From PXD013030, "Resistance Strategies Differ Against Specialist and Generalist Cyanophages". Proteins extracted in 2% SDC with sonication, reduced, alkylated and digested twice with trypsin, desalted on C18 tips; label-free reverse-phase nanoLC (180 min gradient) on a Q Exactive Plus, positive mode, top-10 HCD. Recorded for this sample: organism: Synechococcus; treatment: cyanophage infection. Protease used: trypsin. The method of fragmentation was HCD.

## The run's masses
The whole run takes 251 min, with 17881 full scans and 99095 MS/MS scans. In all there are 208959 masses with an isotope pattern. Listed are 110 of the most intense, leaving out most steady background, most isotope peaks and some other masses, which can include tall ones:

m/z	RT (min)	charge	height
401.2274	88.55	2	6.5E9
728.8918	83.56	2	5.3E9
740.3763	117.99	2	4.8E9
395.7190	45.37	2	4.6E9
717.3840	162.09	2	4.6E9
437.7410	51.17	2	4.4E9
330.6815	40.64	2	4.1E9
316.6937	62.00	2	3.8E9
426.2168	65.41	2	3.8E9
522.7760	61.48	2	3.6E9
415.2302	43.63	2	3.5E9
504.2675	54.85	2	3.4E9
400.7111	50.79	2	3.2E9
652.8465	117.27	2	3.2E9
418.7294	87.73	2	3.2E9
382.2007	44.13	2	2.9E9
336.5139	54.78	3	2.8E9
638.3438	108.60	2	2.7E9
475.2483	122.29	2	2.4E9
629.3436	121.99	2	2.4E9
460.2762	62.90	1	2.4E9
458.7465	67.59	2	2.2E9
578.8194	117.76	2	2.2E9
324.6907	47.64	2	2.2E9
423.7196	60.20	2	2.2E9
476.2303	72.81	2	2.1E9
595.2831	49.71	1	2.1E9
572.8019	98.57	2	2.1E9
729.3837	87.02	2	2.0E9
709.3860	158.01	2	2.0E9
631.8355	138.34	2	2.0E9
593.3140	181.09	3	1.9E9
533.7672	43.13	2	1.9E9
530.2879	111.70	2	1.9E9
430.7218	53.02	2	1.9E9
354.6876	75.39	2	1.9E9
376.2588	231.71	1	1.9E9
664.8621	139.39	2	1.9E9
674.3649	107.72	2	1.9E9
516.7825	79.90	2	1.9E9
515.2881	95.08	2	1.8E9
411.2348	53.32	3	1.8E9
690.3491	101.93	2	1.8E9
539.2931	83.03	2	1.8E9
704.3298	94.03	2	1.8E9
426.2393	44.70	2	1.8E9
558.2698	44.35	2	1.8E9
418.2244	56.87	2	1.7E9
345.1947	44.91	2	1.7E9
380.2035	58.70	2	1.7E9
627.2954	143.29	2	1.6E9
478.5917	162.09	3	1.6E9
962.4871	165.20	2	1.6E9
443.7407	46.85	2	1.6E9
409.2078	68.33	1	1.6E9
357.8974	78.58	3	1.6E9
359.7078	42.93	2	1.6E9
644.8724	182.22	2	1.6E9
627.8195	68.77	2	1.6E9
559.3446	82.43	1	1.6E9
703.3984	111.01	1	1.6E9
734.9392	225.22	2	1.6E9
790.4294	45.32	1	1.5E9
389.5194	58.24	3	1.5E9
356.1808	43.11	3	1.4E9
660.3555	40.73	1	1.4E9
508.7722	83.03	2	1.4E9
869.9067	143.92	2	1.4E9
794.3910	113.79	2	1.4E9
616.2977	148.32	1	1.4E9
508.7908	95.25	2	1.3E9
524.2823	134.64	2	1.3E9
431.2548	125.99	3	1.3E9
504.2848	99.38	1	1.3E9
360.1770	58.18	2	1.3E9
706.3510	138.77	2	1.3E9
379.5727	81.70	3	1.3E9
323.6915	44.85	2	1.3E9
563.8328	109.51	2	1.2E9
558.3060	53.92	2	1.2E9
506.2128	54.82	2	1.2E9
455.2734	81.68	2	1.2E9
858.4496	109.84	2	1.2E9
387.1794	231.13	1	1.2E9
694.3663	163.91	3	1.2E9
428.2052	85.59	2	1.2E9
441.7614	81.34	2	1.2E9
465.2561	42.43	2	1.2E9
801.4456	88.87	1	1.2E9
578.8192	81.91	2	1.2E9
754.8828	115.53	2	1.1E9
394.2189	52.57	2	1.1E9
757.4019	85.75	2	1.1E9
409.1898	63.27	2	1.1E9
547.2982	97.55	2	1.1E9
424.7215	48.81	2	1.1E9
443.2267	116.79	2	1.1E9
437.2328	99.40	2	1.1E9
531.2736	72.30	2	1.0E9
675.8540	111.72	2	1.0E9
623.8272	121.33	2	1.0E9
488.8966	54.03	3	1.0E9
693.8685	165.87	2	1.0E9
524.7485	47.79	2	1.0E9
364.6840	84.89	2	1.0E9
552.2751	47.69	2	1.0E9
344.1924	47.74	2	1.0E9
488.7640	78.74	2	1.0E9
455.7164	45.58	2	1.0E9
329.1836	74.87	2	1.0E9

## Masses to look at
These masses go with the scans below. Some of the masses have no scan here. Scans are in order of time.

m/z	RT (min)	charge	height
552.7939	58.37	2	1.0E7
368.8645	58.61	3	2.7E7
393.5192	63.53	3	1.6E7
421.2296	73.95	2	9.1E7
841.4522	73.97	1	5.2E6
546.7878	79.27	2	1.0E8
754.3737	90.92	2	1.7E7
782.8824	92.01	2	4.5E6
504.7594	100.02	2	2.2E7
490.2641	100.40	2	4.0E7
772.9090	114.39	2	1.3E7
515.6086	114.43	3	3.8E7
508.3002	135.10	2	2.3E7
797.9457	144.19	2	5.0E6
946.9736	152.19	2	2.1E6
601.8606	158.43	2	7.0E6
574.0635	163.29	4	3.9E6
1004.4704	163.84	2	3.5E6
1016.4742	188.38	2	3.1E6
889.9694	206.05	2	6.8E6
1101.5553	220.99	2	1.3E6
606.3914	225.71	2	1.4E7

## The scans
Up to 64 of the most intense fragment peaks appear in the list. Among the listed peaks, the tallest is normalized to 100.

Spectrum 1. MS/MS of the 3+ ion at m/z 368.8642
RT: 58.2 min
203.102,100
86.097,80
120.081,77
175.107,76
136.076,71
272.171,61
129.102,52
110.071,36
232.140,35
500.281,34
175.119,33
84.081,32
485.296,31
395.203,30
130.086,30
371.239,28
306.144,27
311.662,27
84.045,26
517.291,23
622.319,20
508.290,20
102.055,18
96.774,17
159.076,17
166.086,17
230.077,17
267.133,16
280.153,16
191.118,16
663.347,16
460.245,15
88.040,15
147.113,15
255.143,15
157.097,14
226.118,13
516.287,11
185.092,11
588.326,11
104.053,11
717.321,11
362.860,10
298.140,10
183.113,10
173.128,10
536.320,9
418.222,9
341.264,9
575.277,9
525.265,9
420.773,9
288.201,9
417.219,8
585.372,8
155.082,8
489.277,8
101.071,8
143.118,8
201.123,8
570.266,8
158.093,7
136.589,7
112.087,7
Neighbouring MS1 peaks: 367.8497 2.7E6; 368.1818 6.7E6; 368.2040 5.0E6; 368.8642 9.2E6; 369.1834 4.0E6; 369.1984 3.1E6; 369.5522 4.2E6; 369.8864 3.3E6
Assignment: QANKYEVPR 0.99
Annotated peaks: {"84.045": "Imm-E-H2O", "84.081": "Imm-K-NH3", "101.071": "a1", "102.055": "Imm-E", "112.087": "Imm-R-NH3", "136.076": "Imm-Y", "136.589": "y2++", "158.093": "y1-NH3", "175.119": "y1", "255.143": "y2-NH3", "272.171": "y2", "362.860": "precursor-H2O+++", "371.239": "y3", "500.281": "y4", "663.347": "y5", "717.321": "b6-NH3"}

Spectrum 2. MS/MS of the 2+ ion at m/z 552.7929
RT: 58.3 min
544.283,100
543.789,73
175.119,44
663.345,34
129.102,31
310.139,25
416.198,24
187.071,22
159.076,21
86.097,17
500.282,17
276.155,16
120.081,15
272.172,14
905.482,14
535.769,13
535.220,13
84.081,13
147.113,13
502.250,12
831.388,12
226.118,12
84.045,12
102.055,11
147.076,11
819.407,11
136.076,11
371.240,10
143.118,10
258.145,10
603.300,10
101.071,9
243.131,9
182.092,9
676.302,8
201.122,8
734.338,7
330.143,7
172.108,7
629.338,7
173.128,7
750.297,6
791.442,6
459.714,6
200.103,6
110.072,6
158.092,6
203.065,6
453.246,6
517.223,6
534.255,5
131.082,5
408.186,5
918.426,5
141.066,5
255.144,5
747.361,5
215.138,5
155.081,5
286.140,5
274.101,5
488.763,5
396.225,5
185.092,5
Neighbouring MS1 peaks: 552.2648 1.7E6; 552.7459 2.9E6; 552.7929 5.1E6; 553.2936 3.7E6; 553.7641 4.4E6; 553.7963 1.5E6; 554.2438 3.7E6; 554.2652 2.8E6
Same neutral mass as scan 1, at another charge and at about the same time. Recurring here: that scan's y1, y2, y3, y4 and y5.
Assignment: QANKYEVPR 0.99
Annotated peaks: {"84.045": "Imm-E-H2O", "84.081": "Imm-K-NH3", "101.071": "a1", "102.055": "Imm-E", "136.076": "Imm-Y", "158.092": "y1-NH3", "172.108": "a2", "175.119": "y1", "182.092": "b2-H2O", "200.103": "b2", "255.144": "y2-NH3", "272.172": "y2", "371.240": "y3", "396.225": "y6++", "453.246": "y7++", "488.763": "y8++", "500.282": "y4", "543.789": "precursor-H2O++", "544.283": "precursor-NH3++", "663.345": "y5", "791.442": "y6", "905.482": "y7"}

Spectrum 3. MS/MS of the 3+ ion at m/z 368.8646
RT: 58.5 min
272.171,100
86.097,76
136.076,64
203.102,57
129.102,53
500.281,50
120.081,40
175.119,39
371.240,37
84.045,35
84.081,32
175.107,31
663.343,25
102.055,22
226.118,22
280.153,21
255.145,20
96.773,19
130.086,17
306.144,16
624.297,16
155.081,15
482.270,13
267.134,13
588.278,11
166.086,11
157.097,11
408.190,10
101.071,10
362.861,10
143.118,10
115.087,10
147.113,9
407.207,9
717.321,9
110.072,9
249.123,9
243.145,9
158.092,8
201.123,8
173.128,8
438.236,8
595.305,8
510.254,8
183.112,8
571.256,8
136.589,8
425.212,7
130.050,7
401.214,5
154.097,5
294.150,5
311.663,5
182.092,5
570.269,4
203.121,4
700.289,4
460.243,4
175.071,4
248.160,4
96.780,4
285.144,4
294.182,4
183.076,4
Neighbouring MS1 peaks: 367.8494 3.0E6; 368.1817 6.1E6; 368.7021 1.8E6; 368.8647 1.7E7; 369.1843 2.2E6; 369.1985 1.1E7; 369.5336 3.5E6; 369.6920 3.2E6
Same neutral mass as scan 2, at another charge and at about the same time. The peaks in common include that scan's y1, y2, y3, y4 and y5.
Assignment: QANKYEVPR 0.99
Annotated peaks: {"84.045": "Imm-E-H2O", "84.081": "Imm-K-NH3", "101.071": "a1", "102.055": "Imm-E", "136.076": "Imm-Y", "136.589": "y2++", "158.092": "y1-NH3", "175.119": "y1", "182.092": "b2-H2O", "183.076": "b2-NH3", "255.145": "y2-NH3", "272.171": "y2", "294.150": "b5-H2O++", "362.861": "precursor-H2O+++", "371.240": "y3", "425.212": "b4-NH3", "482.270": "y4-H2O", "500.281": "y4", "588.278": "b5-NH3", "663.343": "y5", "717.321": "b6-NH3"}

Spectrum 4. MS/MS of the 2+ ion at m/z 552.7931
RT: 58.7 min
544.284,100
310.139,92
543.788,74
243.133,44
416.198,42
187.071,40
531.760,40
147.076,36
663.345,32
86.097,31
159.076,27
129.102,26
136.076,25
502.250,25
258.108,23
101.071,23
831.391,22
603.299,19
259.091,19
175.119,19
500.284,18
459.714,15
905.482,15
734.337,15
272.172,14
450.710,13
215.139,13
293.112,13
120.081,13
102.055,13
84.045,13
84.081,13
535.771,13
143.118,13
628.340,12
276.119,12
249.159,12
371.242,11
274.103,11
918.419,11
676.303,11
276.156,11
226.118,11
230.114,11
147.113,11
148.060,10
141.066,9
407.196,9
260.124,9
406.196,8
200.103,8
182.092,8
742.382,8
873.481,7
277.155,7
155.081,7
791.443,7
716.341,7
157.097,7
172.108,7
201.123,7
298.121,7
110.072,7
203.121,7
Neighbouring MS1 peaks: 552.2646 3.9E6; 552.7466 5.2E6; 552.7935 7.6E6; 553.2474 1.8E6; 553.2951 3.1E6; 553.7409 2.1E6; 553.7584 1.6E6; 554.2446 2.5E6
Same neutral mass as scan 3, at another charge and at about the same time. Recurring here: that scan's y1, y2, y3, y4 and y5.
Assignment: QANKYEVPR 0.99
Annotated peaks: {"84.045": "Imm-E-H2O", "84.081": "Imm-K-NH3", "101.071": "a1", "102.055": "Imm-E", "136.076": "Imm-Y", "172.108": "a2", "175.119": "y1", "182.092": "b2-H2O", "200.103": "b2", "272.172": "y2", "371.242": "y3", "500.284": "y4", "543.788": "precursor-H2O++", "544.284": "precursor-NH3++", "663.345": "y5", "716.341": "b6-H2O", "791.443": "y6", "905.482": "y7"}

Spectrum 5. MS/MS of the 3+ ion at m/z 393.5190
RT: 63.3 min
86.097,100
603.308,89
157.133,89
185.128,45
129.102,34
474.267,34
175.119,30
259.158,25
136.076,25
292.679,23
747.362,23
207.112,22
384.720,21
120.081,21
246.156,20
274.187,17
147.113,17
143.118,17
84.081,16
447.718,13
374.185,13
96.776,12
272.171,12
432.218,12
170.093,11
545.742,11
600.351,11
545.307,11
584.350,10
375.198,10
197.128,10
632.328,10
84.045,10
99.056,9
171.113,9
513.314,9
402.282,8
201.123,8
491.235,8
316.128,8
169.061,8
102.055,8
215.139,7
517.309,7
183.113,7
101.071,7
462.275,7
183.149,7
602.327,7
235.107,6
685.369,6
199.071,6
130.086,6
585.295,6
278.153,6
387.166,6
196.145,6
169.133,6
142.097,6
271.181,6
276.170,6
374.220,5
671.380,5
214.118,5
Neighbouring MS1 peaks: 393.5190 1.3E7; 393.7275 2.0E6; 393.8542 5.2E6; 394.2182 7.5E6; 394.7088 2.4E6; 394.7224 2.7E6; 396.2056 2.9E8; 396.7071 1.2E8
Assignment: no peptide assigned

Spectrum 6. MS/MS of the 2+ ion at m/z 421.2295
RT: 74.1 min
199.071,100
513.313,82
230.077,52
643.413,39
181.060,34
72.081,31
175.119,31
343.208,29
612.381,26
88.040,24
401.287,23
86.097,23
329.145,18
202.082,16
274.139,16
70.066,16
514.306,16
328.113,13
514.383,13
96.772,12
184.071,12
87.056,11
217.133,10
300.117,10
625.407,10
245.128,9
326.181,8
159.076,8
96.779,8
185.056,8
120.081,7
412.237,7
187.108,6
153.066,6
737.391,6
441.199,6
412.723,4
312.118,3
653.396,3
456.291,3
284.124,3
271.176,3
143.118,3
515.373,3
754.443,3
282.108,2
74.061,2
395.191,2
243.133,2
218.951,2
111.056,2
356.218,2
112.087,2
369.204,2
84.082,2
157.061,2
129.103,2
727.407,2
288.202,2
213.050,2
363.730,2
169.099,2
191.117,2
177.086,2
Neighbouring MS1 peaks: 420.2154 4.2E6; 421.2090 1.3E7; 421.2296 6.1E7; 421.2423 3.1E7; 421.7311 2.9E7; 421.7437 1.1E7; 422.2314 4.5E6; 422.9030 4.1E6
Assignment: NDVGLPAR 0.99
Annotated peaks: {"70.066": "Imm-P", "72.081": "Imm-V", "86.097": "Imm-L/I", "87.056": "a1", "88.040": "Imm-D", "112.087": "Imm-R-NH3", "169.099": "internal PA", "175.119": "y1", "202.082": "a2", "213.050": "b2-NH3", "230.077": "b2", "312.118": "b3-NH3", "326.181": "y3-NH3", "329.145": "b3", "343.208": "y3", "456.291": "y4", "513.313": "y5", "612.381": "y6", "727.407": "y7"}

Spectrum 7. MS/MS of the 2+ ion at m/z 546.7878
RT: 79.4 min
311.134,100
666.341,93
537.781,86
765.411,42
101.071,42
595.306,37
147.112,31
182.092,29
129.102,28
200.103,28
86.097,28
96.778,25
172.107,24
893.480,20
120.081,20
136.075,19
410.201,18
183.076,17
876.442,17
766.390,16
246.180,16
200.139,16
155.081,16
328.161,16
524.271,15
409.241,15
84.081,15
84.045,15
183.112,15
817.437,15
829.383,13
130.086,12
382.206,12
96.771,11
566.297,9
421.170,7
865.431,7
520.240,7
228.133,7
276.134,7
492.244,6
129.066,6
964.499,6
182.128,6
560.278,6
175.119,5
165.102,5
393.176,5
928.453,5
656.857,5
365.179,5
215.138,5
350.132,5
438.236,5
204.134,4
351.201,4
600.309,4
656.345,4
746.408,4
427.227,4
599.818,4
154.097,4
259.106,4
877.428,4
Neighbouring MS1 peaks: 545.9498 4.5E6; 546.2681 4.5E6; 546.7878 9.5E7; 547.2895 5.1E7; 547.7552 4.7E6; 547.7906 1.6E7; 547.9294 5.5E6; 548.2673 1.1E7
Assignment: QAQVAADYVK 0.99
Annotated peaks: {"84.045": "Imm-Q-NH3", "84.081": "Imm-K-NH3", "101.071": "a1", "129.102": "y1-H2O", "130.086": "y1-NH3", "136.075": "Imm-Y", "147.112": "y1", "172.107": "a2", "182.092": "b2-H2O", "183.076": "b2-NH3", "200.103": "b2", "200.139": "internal QV-CO", "228.133": "internal QV", "246.180": "y2", "311.134": "b3-NH3", "328.161": "b3", "350.132": "internal ADY", "409.241": "y3", "410.201": "b4-NH3", "421.170": "internal AADY", "427.227": "b4", "438.236": "y8-H2O++", "524.271": "y4", "537.781": "precursor-H2O++", "595.306": "y5", "666.341": "y6", "765.411": "y7", "829.383": "b8-H2O", "876.442": "y8-NH3", "893.480": "y8", "928.453": "b9-H2O", "964.499": "y9"}

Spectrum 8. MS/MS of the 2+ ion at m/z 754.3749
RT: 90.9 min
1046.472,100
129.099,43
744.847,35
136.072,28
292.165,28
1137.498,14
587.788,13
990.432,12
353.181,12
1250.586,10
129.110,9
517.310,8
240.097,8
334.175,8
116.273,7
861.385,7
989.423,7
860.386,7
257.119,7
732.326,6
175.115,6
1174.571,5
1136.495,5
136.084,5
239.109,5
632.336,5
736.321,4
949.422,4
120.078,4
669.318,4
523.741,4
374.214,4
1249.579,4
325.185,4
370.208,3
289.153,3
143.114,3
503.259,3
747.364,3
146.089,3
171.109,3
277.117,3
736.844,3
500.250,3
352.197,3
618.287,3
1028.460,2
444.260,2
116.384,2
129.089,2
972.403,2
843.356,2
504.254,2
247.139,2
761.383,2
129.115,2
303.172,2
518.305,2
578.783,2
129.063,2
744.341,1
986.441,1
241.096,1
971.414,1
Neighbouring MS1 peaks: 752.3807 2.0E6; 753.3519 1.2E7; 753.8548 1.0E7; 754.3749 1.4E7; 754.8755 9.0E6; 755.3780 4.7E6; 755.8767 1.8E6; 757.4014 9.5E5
Assignment: GLYKPSDDDQLTR 0.99
Annotated peaks: {"334.175": "b3", "444.260": "b4-H2O", "517.310": "y4", "523.741": "y9++", "578.783": "y10-H2O++", "587.788": "y10++", "632.336": "y5", "669.318": "y11++", "747.364": "y6", "761.383": "b7", "949.422": "y8", "1028.460": "y9-H2O", "1046.472": "y9", "1174.571": "y10"}

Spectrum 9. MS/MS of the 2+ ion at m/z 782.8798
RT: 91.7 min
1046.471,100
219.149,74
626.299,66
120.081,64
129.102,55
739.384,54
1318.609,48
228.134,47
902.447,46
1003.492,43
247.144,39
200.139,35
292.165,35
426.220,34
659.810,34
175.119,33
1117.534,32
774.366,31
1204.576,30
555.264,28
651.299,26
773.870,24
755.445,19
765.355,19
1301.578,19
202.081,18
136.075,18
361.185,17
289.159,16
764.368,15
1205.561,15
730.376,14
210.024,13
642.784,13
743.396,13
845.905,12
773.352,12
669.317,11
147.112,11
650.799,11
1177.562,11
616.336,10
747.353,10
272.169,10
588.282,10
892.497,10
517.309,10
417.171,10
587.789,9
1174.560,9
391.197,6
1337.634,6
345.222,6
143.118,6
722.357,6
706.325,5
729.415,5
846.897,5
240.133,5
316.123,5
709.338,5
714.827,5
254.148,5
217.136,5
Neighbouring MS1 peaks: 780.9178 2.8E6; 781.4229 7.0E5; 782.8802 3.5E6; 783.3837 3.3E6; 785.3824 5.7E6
Relative to scan 8, this peptide measures about 57.01 Da heavier. Shared peaks include scan 8's y4, y6, y9, y10, y10++ and y11++.
Assignment: [+57.0215]-GLYKPSDDDQLTR 0.55
Annotated peaks: {"136.075": "Imm-Y", "175.119": "y1", "200.139": "a2", "228.134": "b2", "391.197": "b3", "517.309": "y4", "587.789": "y10++", "616.336": "b5", "669.317": "y11++", "747.353": "y6", "773.870": "precursor-H2O++", "774.366": "precursor-NH3++", "1046.471": "y9", "1174.560": "y10", "1337.634": "y11"}

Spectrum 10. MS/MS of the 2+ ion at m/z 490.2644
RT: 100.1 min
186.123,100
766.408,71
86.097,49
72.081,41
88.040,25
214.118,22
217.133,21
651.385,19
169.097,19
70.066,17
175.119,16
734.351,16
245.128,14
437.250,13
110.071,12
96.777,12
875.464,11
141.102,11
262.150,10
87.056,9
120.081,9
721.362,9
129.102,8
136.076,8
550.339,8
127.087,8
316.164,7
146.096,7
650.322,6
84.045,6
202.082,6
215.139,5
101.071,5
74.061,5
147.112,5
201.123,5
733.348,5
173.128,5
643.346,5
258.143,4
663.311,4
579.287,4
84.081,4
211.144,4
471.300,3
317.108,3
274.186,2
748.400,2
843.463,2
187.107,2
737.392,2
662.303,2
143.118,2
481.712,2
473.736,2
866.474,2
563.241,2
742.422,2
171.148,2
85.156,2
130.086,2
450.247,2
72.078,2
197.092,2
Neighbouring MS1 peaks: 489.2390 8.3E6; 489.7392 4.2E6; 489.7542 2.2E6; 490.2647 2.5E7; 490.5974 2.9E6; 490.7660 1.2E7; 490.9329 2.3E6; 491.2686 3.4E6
Assignment: NVDTLYVR 0.99
Annotated peaks: {"72.081": "Imm-V", "74.061": "Imm-T", "86.097": "Imm-L/I", "87.056": "a1", "88.040": "Imm-D", "136.076": "Imm-Y", "175.119": "y1", "186.123": "a2", "197.092": "b2-NH3", "214.118": "b2", "215.139": "internal TL", "274.186": "y2", "437.250": "y3", "550.339": "y4", "651.385": "y5", "748.400": "y6-H2O", "766.408": "y6"}
Probably mixed in: SNDPLVTVGDAKPR [z=3] - b2 202.082, b3 317.108, y4 471.300, y7 742.422, y8 843.463

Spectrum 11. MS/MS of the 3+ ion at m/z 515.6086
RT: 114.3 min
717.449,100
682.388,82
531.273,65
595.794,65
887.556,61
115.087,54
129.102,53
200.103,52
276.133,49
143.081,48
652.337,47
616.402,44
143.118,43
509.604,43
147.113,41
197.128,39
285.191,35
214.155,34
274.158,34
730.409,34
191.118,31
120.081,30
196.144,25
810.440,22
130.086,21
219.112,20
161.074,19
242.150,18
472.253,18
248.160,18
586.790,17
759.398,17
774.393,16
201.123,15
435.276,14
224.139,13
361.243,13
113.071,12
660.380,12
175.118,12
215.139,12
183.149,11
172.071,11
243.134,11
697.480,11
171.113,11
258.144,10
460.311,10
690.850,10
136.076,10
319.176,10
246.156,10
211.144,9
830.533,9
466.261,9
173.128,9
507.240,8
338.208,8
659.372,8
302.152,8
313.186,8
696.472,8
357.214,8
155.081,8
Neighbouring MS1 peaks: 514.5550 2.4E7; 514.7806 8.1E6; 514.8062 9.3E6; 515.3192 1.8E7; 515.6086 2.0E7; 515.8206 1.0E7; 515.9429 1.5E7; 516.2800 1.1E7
Assignment: QLLEMRPGLSGSEK 0.90
Annotated peaks: {"129.102": "y1-H2O", "130.086": "y1-NH3", "147.113": "y1", "214.155": "a2", "224.139": "b2-H2O", "242.150": "b2", "258.144": "y2-H2O", "302.152": "y6-NH3++", "338.208": "b3-NH3", "466.261": "b4-H2O", "507.240": "y5", "509.604": "precursor-H2O+++", "531.273": "y10++", "586.790": "y11-H2O++", "595.794": "y11++", "652.337": "y12++", "690.850": "b13-H2O++", "774.393": "y8"}

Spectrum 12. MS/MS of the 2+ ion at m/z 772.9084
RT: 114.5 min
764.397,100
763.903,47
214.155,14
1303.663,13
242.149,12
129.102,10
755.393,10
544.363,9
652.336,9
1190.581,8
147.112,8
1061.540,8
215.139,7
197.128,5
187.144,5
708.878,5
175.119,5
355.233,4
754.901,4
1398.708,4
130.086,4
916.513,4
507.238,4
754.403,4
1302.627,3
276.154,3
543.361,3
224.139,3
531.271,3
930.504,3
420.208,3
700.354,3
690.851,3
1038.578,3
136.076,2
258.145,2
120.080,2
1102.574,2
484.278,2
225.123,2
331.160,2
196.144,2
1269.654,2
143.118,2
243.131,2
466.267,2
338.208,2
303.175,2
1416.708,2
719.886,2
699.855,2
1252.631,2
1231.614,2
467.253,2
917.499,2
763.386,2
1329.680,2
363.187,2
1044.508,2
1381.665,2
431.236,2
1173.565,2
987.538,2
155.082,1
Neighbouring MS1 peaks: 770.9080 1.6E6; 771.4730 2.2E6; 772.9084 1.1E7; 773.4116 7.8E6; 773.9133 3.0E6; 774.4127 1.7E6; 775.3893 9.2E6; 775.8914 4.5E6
Same neutral mass as scan 11, at another charge and at about the same time. Recurring here: that scan's b2, y1, y5, y10++ and y12++.
Assignment: QLLEMRPGLSGSEK 0.99
Annotated peaks: {"129.102": "y1-H2O", "130.086": "y1-NH3", "147.112": "y1", "155.082": "internal PG", "214.155": "a2", "224.139": "b2-H2O", "225.123": "b2-NH3", "242.149": "b2", "258.145": "y2-H2O", "276.154": "y2", "338.208": "b3-NH3", "355.233": "b3", "363.187": "y3", "420.208": "y4", "466.267": "b4-H2O", "467.253": "b4-NH3", "484.278": "b4", "507.238": "y5", "531.271": "y10++", "652.336": "y12++", "690.851": "b13-H2O++", "699.855": "b13++", "700.354": "b13++ 13C", "708.878": "y13++", "763.903": "precursor-H2O++", "764.397": "precursor-NH3++", "930.504": "y9", "1038.578": "b9", "1044.508": "y10-NH3", "1061.540": "y10", "1173.565": "y11-NH3", "1190.581": "y11", "1252.631": "b12-NH3", "1269.654": "b12", "1303.663": "y12", "1381.665": "b13-NH3", "1398.708": "b13"}

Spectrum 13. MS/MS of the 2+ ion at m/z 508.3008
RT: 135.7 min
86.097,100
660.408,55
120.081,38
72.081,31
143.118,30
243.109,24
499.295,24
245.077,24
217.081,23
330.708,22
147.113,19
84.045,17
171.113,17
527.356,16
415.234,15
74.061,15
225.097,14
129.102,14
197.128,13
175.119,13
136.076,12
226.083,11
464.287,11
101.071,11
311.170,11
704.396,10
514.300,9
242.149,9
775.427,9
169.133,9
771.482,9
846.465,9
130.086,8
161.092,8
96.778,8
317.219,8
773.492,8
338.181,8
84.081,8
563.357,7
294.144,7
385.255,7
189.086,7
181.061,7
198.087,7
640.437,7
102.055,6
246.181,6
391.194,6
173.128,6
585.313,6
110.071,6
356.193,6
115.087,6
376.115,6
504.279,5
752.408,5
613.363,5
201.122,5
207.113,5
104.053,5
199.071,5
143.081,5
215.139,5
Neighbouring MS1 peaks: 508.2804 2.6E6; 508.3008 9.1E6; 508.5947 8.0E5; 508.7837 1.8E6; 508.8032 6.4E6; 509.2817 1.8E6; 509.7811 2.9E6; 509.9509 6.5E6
Assignment: QNIPVFAVK 0.99
Annotated peaks: {"72.081": "Imm-V", "84.045": "Imm-Q-NH3", "84.081": "Imm-K-NH3", "86.097": "Imm-L/I", "101.071": "a1", "120.081": "Imm-F", "129.102": "y1-H2O", "130.086": "y1-NH3", "143.118": "internal AV-CO", "147.113": "y1", "169.133": "internal PV-CO", "171.113": "internal AV", "197.128": "internal PV", "225.097": "b2-H2O", "226.083": "b2-NH3", "243.109": "b2", "246.181": "y2", "317.219": "y3", "330.708": "y6++", "338.181": "b3-H2O", "356.193": "b3", "415.234": "internal PVFA", "464.287": "y4", "499.295": "precursor-H2O++", "514.300": "internal PVFAV", "563.357": "y5", "660.408": "y6", "752.408": "b7-H2O", "773.492": "y7"}

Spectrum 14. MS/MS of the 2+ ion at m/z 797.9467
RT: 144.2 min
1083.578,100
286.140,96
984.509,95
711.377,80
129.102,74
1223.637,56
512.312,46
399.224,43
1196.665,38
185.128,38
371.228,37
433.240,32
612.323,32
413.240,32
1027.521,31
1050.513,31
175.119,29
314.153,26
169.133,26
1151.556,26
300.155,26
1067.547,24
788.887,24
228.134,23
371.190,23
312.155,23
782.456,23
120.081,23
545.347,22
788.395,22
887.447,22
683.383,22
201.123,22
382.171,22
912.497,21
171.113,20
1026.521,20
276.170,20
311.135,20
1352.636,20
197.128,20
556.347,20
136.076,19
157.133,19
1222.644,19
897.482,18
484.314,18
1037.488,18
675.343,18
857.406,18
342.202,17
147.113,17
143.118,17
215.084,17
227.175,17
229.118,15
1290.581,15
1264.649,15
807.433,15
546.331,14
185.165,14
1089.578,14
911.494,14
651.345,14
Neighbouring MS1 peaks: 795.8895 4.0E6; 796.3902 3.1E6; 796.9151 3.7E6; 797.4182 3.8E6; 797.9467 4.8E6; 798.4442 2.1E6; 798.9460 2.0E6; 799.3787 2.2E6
Assignment: VADLLVSDVHITANK 0.99
Annotated peaks: {"129.102": "y1-H2O", "143.118": "a2", "147.113": "y1", "171.113": "b2", "286.140": "b3", "300.155": "internal ADL", "342.202": "internal DLL", "371.228": "a4", "399.224": "b4", "413.240": "internal ADLL", "433.240": "y4", "484.314": "a5", "512.312": "b5", "683.383": "y6", "782.456": "y7", "897.482": "y8", "912.497": "b9", "984.509": "y9", "1083.578": "y10", "1196.665": "y11"}

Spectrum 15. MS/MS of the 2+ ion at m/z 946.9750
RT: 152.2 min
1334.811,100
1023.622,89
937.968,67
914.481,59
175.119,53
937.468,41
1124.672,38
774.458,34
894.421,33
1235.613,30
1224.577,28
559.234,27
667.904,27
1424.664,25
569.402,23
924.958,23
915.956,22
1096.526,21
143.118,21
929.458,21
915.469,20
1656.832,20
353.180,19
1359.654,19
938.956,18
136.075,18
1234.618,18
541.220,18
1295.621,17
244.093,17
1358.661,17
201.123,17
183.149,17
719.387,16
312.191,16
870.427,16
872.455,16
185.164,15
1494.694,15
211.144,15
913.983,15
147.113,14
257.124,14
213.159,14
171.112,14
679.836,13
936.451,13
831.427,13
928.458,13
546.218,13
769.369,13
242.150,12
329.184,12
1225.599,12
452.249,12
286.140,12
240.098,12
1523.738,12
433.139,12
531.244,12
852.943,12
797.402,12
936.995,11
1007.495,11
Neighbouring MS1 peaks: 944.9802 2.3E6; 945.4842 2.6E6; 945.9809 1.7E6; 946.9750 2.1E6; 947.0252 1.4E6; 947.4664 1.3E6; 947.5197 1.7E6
Assignment: QQLVEAGAGGELSDYSLR 0.90
Annotated peaks: {"136.075": "Imm-Y", "175.119": "y1", "240.098": "b2-NH3", "244.093": "internal GGE", "257.124": "b2", "353.180": "b3-NH3", "452.249": "b4-NH3", "937.968": "precursor-H2O++", "1096.526": "y10", "1224.577": "y12", "1295.621": "y13", "1424.664": "y14", "1523.738": "y15"}

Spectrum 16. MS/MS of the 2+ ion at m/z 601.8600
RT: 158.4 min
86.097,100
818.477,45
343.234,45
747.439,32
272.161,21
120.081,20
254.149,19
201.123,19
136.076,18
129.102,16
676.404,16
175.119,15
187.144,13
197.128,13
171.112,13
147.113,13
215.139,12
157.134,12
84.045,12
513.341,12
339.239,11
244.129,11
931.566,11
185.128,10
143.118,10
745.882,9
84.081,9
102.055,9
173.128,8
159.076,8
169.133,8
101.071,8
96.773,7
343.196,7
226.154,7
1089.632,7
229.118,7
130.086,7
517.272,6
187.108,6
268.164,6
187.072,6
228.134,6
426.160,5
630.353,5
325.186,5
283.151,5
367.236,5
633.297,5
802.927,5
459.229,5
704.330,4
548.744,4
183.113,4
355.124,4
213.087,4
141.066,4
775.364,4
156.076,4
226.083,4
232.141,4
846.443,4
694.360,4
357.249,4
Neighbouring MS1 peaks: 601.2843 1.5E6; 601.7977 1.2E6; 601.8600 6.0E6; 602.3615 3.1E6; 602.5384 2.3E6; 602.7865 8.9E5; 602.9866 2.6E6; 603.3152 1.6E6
Assignment: LGTLAAYGLPVK 0.99
Annotated peaks: {"84.081": "Imm-K-NH3", "86.097": "Imm-L/I", "129.102": "y1-H2O", "130.086": "y1-NH3", "136.076": "Imm-Y", "141.066": "internal GT-H2O", "143.118": "a2", "147.113": "y1", "157.134": "internal LA-CO", "159.076": "internal GT", "169.133": "internal PV-CO", "171.112": "b2", "185.128": "internal LA", "187.144": "internal TL-CO", "197.128": "internal PV", "215.139": "internal TL", "254.149": "b3-H2O", "268.164": "internal GLP", "272.161": "b3", "343.196": "internal GTLA", "343.234": "y3", "367.236": "b4-H2O", "513.341": "y5", "676.404": "y6", "747.439": "y7", "818.477": "y8", "931.566": "y9", "1089.632": "y11"}

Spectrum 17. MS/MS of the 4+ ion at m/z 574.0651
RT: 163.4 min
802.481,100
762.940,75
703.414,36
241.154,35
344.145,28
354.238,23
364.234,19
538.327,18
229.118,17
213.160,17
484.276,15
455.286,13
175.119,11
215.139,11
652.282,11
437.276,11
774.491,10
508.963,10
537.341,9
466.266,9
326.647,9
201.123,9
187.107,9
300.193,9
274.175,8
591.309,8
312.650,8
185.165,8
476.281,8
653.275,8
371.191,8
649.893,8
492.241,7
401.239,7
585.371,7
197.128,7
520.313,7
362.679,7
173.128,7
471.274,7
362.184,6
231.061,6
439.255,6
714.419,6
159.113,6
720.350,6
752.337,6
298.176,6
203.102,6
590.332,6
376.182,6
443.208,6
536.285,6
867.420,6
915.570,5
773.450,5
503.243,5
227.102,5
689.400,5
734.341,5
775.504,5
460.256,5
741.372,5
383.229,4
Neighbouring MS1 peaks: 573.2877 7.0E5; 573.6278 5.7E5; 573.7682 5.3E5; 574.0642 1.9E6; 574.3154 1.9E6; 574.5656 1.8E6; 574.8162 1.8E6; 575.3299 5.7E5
Assignment: QGLSM[+15.9949]HVPEELRLPTLTTVR 0.90
Annotated peaks: {"175.119": "y1", "326.647": "b6-H2O++", "376.182": "b7-H2O++", "476.281": "y4", "508.963": "y13+++", "520.313": "y9-NH3++", "585.371": "y10++", "649.893": "y11++", "652.282": "b6-H2O", "653.275": "b6-NH3", "714.419": "y12++", "752.337": "b7-NH3", "762.940": "y13++"}

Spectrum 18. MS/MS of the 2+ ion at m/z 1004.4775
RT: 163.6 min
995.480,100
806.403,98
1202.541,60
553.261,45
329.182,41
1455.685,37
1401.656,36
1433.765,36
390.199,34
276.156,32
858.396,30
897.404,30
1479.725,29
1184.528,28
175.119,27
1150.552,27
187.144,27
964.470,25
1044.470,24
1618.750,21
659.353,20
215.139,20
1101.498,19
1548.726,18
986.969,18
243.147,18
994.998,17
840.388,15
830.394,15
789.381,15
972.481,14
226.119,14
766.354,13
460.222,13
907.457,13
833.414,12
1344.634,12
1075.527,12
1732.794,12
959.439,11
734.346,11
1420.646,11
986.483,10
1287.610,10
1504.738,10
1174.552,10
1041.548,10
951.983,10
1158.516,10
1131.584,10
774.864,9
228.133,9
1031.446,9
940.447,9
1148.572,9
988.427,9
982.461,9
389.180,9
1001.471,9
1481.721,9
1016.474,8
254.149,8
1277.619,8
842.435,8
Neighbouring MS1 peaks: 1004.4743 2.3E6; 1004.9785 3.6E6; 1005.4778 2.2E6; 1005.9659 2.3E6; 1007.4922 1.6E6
Assignment: TLNMFGGHWGTPGVYNKE 0.99
Annotated peaks: {"187.144": "a2", "215.139": "b2", "228.133": "internal LN", "243.147": "internal NK", "254.149": "internal PGV", "276.156": "y2", "329.182": "b3", "390.199": "y3", "460.222": "b4", "553.261": "y4", "659.353": "internal PGVYNK", "766.354": "y14-NH3++", "774.864": "y14++", "789.381": "y7-NH3", "806.403": "y7", "830.394": "a8", "840.388": "y15++", "858.396": "b8", "897.404": "y16++", "907.457": "y8", "964.470": "y9", "1016.474": "a9", "1044.470": "b9", "1101.498": "b10", "1150.552": "y10", "1174.552": "a11", "1184.528": "b11-H2O", "1202.541": "b11", "1287.610": "y11", "1344.634": "y12", "1401.656": "y13", "1455.685": "b14", "1548.726": "y14", "1618.750": "b15", "1732.794": "b16"}

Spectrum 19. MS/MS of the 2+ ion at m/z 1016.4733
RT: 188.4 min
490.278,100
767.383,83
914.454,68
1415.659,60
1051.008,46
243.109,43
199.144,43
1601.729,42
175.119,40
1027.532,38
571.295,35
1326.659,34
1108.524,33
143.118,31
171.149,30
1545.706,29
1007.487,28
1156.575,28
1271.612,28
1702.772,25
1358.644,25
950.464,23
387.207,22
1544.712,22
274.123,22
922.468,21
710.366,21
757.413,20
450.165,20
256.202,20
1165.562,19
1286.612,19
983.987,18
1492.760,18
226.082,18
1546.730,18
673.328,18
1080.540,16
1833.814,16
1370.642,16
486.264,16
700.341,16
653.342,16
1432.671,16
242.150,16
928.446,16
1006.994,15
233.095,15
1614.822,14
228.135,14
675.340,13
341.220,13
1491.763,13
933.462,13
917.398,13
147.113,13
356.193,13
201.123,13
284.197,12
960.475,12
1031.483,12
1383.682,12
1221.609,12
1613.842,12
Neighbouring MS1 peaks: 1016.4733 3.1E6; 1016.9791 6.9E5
Assignment: VVMTGEGSDELFGGYPAFR 0.99
Annotated peaks: {"171.149": "a2", "175.119": "y1", "199.144": "b2", "233.095": "internal MT", "490.278": "y4", "653.342": "y5", "710.366": "y6", "767.383": "y7", "914.454": "y8", "1027.532": "y9", "1156.575": "y10", "1271.612": "y11", "1358.644": "y12", "1415.659": "y13", "1544.712": "y14", "1545.706": "y14 13C", "1601.729": "y15", "1702.772": "y16", "1833.814": "y17"}

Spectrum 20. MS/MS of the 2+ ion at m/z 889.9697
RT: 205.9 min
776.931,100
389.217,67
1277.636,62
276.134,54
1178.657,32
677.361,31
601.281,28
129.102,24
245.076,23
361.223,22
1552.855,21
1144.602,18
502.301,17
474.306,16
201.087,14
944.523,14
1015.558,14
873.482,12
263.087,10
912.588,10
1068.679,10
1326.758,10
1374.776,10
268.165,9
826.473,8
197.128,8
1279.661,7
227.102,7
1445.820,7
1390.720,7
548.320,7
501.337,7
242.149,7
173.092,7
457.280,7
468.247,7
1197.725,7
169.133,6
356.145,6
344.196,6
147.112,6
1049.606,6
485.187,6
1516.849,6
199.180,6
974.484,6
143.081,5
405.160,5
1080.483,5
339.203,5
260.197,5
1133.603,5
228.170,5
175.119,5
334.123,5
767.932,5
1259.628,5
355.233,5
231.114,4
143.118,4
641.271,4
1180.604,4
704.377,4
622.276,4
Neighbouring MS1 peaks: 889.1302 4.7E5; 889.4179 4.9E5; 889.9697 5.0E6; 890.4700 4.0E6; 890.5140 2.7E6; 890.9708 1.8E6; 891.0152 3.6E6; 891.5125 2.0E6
Assignment: GAFLIPLSHLEPVAAED 0.99
Annotated peaks: {"143.081": "internal AA", "169.133": "internal PV-CO", "173.092": "internal AE-CO", "197.128": "internal PV", "201.087": "internal AE", "227.102": "internal EP", "242.149": "internal VAA", "245.076": "y2-H2O", "263.087": "y2", "268.165": "internal PVA", "276.134": "b3", "334.123": "y3", "339.203": "internal PVAA", "361.223": "a4", "389.217": "b4", "405.160": "y4", "468.247": "internal PVAAE", "474.306": "a5", "502.301": "b5", "548.320": "internal PLSHL", "601.281": "y6", "677.361": "internal PLSHLE", "1049.606": "b10", "1178.657": "b11", "1259.628": "y12-H2O", "1277.636": "y12", "1374.776": "b13", "1390.720": "y13", "1445.820": "b14", "1516.849": "b15"}
Probably mixed in: KVPEEEGVNALIQLIK [z=2] - y1 147.112, b2 228.170, y2 260.197, y4 501.337, y8 912.588, y10 1068.679, y11 1197.725, y12 1326.758, y14 1552.855

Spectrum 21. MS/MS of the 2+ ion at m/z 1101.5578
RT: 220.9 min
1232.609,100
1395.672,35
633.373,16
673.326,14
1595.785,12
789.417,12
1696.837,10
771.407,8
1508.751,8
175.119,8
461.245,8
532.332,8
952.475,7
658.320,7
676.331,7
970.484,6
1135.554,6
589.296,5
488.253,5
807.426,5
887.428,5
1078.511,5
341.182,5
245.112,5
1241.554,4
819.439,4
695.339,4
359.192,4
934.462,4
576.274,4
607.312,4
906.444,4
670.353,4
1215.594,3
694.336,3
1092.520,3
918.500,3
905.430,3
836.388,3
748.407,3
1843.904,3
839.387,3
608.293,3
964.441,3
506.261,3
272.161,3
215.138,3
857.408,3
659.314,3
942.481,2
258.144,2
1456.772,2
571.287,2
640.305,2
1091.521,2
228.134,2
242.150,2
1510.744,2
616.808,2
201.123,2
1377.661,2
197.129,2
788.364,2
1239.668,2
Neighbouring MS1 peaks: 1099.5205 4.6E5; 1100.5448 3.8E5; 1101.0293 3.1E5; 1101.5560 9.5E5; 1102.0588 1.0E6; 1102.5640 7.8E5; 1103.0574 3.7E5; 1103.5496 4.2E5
Assignment: SGITFTSLYPGC[+57.0215]VADTPLFR 0.90
Annotated peaks: {"175.119": "y1", "197.129": "internal IT-H2O", "201.123": "internal SL", "215.138": "internal IT", "258.144": "b3", "272.161": "internal GIT", "341.182": "b4-H2O", "359.192": "b4", "488.253": "b5-H2O", "506.261": "b5", "532.332": "y4", "589.296": "b6-H2O", "607.312": "b6", "608.293": "y11-NH3++", "616.808": "y11++", "633.373": "y5", "676.331": "b7-H2O", "694.336": "b7", "748.407": "y6", "789.417": "b8-H2O", "807.426": "b8", "819.439": "y7", "918.500": "y8", "952.475": "b9-H2O", "970.484": "b9", "1135.554": "y10", "1215.594": "y11-NH3", "1232.609": "y11", "1377.661": "y12-H2O", "1395.672": "y12", "1508.751": "y13", "1595.785": "y14", "1696.837": "y15", "1843.904": "y16"}

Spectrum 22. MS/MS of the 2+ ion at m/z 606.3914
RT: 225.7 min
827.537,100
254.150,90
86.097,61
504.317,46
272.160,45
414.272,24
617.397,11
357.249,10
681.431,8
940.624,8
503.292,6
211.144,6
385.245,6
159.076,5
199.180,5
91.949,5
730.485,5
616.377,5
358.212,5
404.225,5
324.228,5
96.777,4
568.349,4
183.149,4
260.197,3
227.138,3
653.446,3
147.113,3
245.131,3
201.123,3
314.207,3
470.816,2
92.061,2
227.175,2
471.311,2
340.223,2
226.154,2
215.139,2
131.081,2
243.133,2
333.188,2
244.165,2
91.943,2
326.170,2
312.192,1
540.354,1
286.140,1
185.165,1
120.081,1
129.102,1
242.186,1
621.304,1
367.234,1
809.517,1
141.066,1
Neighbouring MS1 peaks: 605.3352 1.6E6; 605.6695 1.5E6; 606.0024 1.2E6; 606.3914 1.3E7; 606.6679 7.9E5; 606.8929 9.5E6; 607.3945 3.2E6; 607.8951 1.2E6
Assignment: ASLLPLLPFLK 0.98
Annotated peaks: {"86.097": "Imm-L/I", "120.081": "Imm-F", "129.102": "y1-H2O", "131.081": "a2", "141.066": "b2-H2O", "147.113": "y1", "159.076": "b2", "183.149": "internal LP-CO", "199.180": "internal LL-CO", "201.123": "internal SL", "211.144": "internal LP", "227.175": "internal LL", "242.186": "y2-H2O", "244.165": "a3", "254.150": "b3-H2O", "260.197": "y2", "272.160": "b3", "314.207": "internal SLL", "324.228": "internal LLP", "357.249": "a4", "358.212": "internal LPF", "367.234": "b4-H2O", "385.245": "b4", "414.272": "y7++", "470.816": "y8++", "504.317": "y4", "568.349": "internal PLLPF", "617.397": "y5", "681.431": "internal PLLPFL", "730.485": "y6", "827.537": "y7", "940.624": "y8"}

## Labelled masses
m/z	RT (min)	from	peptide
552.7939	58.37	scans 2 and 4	QANKYEVPR
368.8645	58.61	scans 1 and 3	QANKYEVPR
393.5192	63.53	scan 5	unlabelled
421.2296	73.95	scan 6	NDVGLPAR
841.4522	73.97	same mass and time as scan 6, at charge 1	NDVGLPAR
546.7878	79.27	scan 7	QAQVAADYVK
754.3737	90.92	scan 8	GLYKPSDDDQLTR
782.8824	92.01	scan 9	[+57.0215]-GLYKPSDDDQLTR (uncertain)
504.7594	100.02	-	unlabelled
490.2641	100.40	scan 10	NVDTLYVR
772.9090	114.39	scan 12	QLLEMRPGLSGSEK
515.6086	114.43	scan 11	QLLEMRPGLSGSEK
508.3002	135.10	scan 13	QNIPVFAVK
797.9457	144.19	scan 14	VADLLVSDVHITANK
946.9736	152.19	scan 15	QQLVEAGAGGELSDYSLR
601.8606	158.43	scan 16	LGTLAAYGLPVK
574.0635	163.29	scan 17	QGLSM[+15.9949]HVPEELRLPTLTTVR
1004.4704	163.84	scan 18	TLNMFGGHWGTPGVYNKE
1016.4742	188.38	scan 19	VVMTGEGSDELFGGYPAFR
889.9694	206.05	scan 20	GAFLIPLSHLEPVAAED
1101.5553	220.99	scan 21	SGITFTSLYPGC[+57.0215]VADTPLFR
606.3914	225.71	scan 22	ASLLPLLPFLK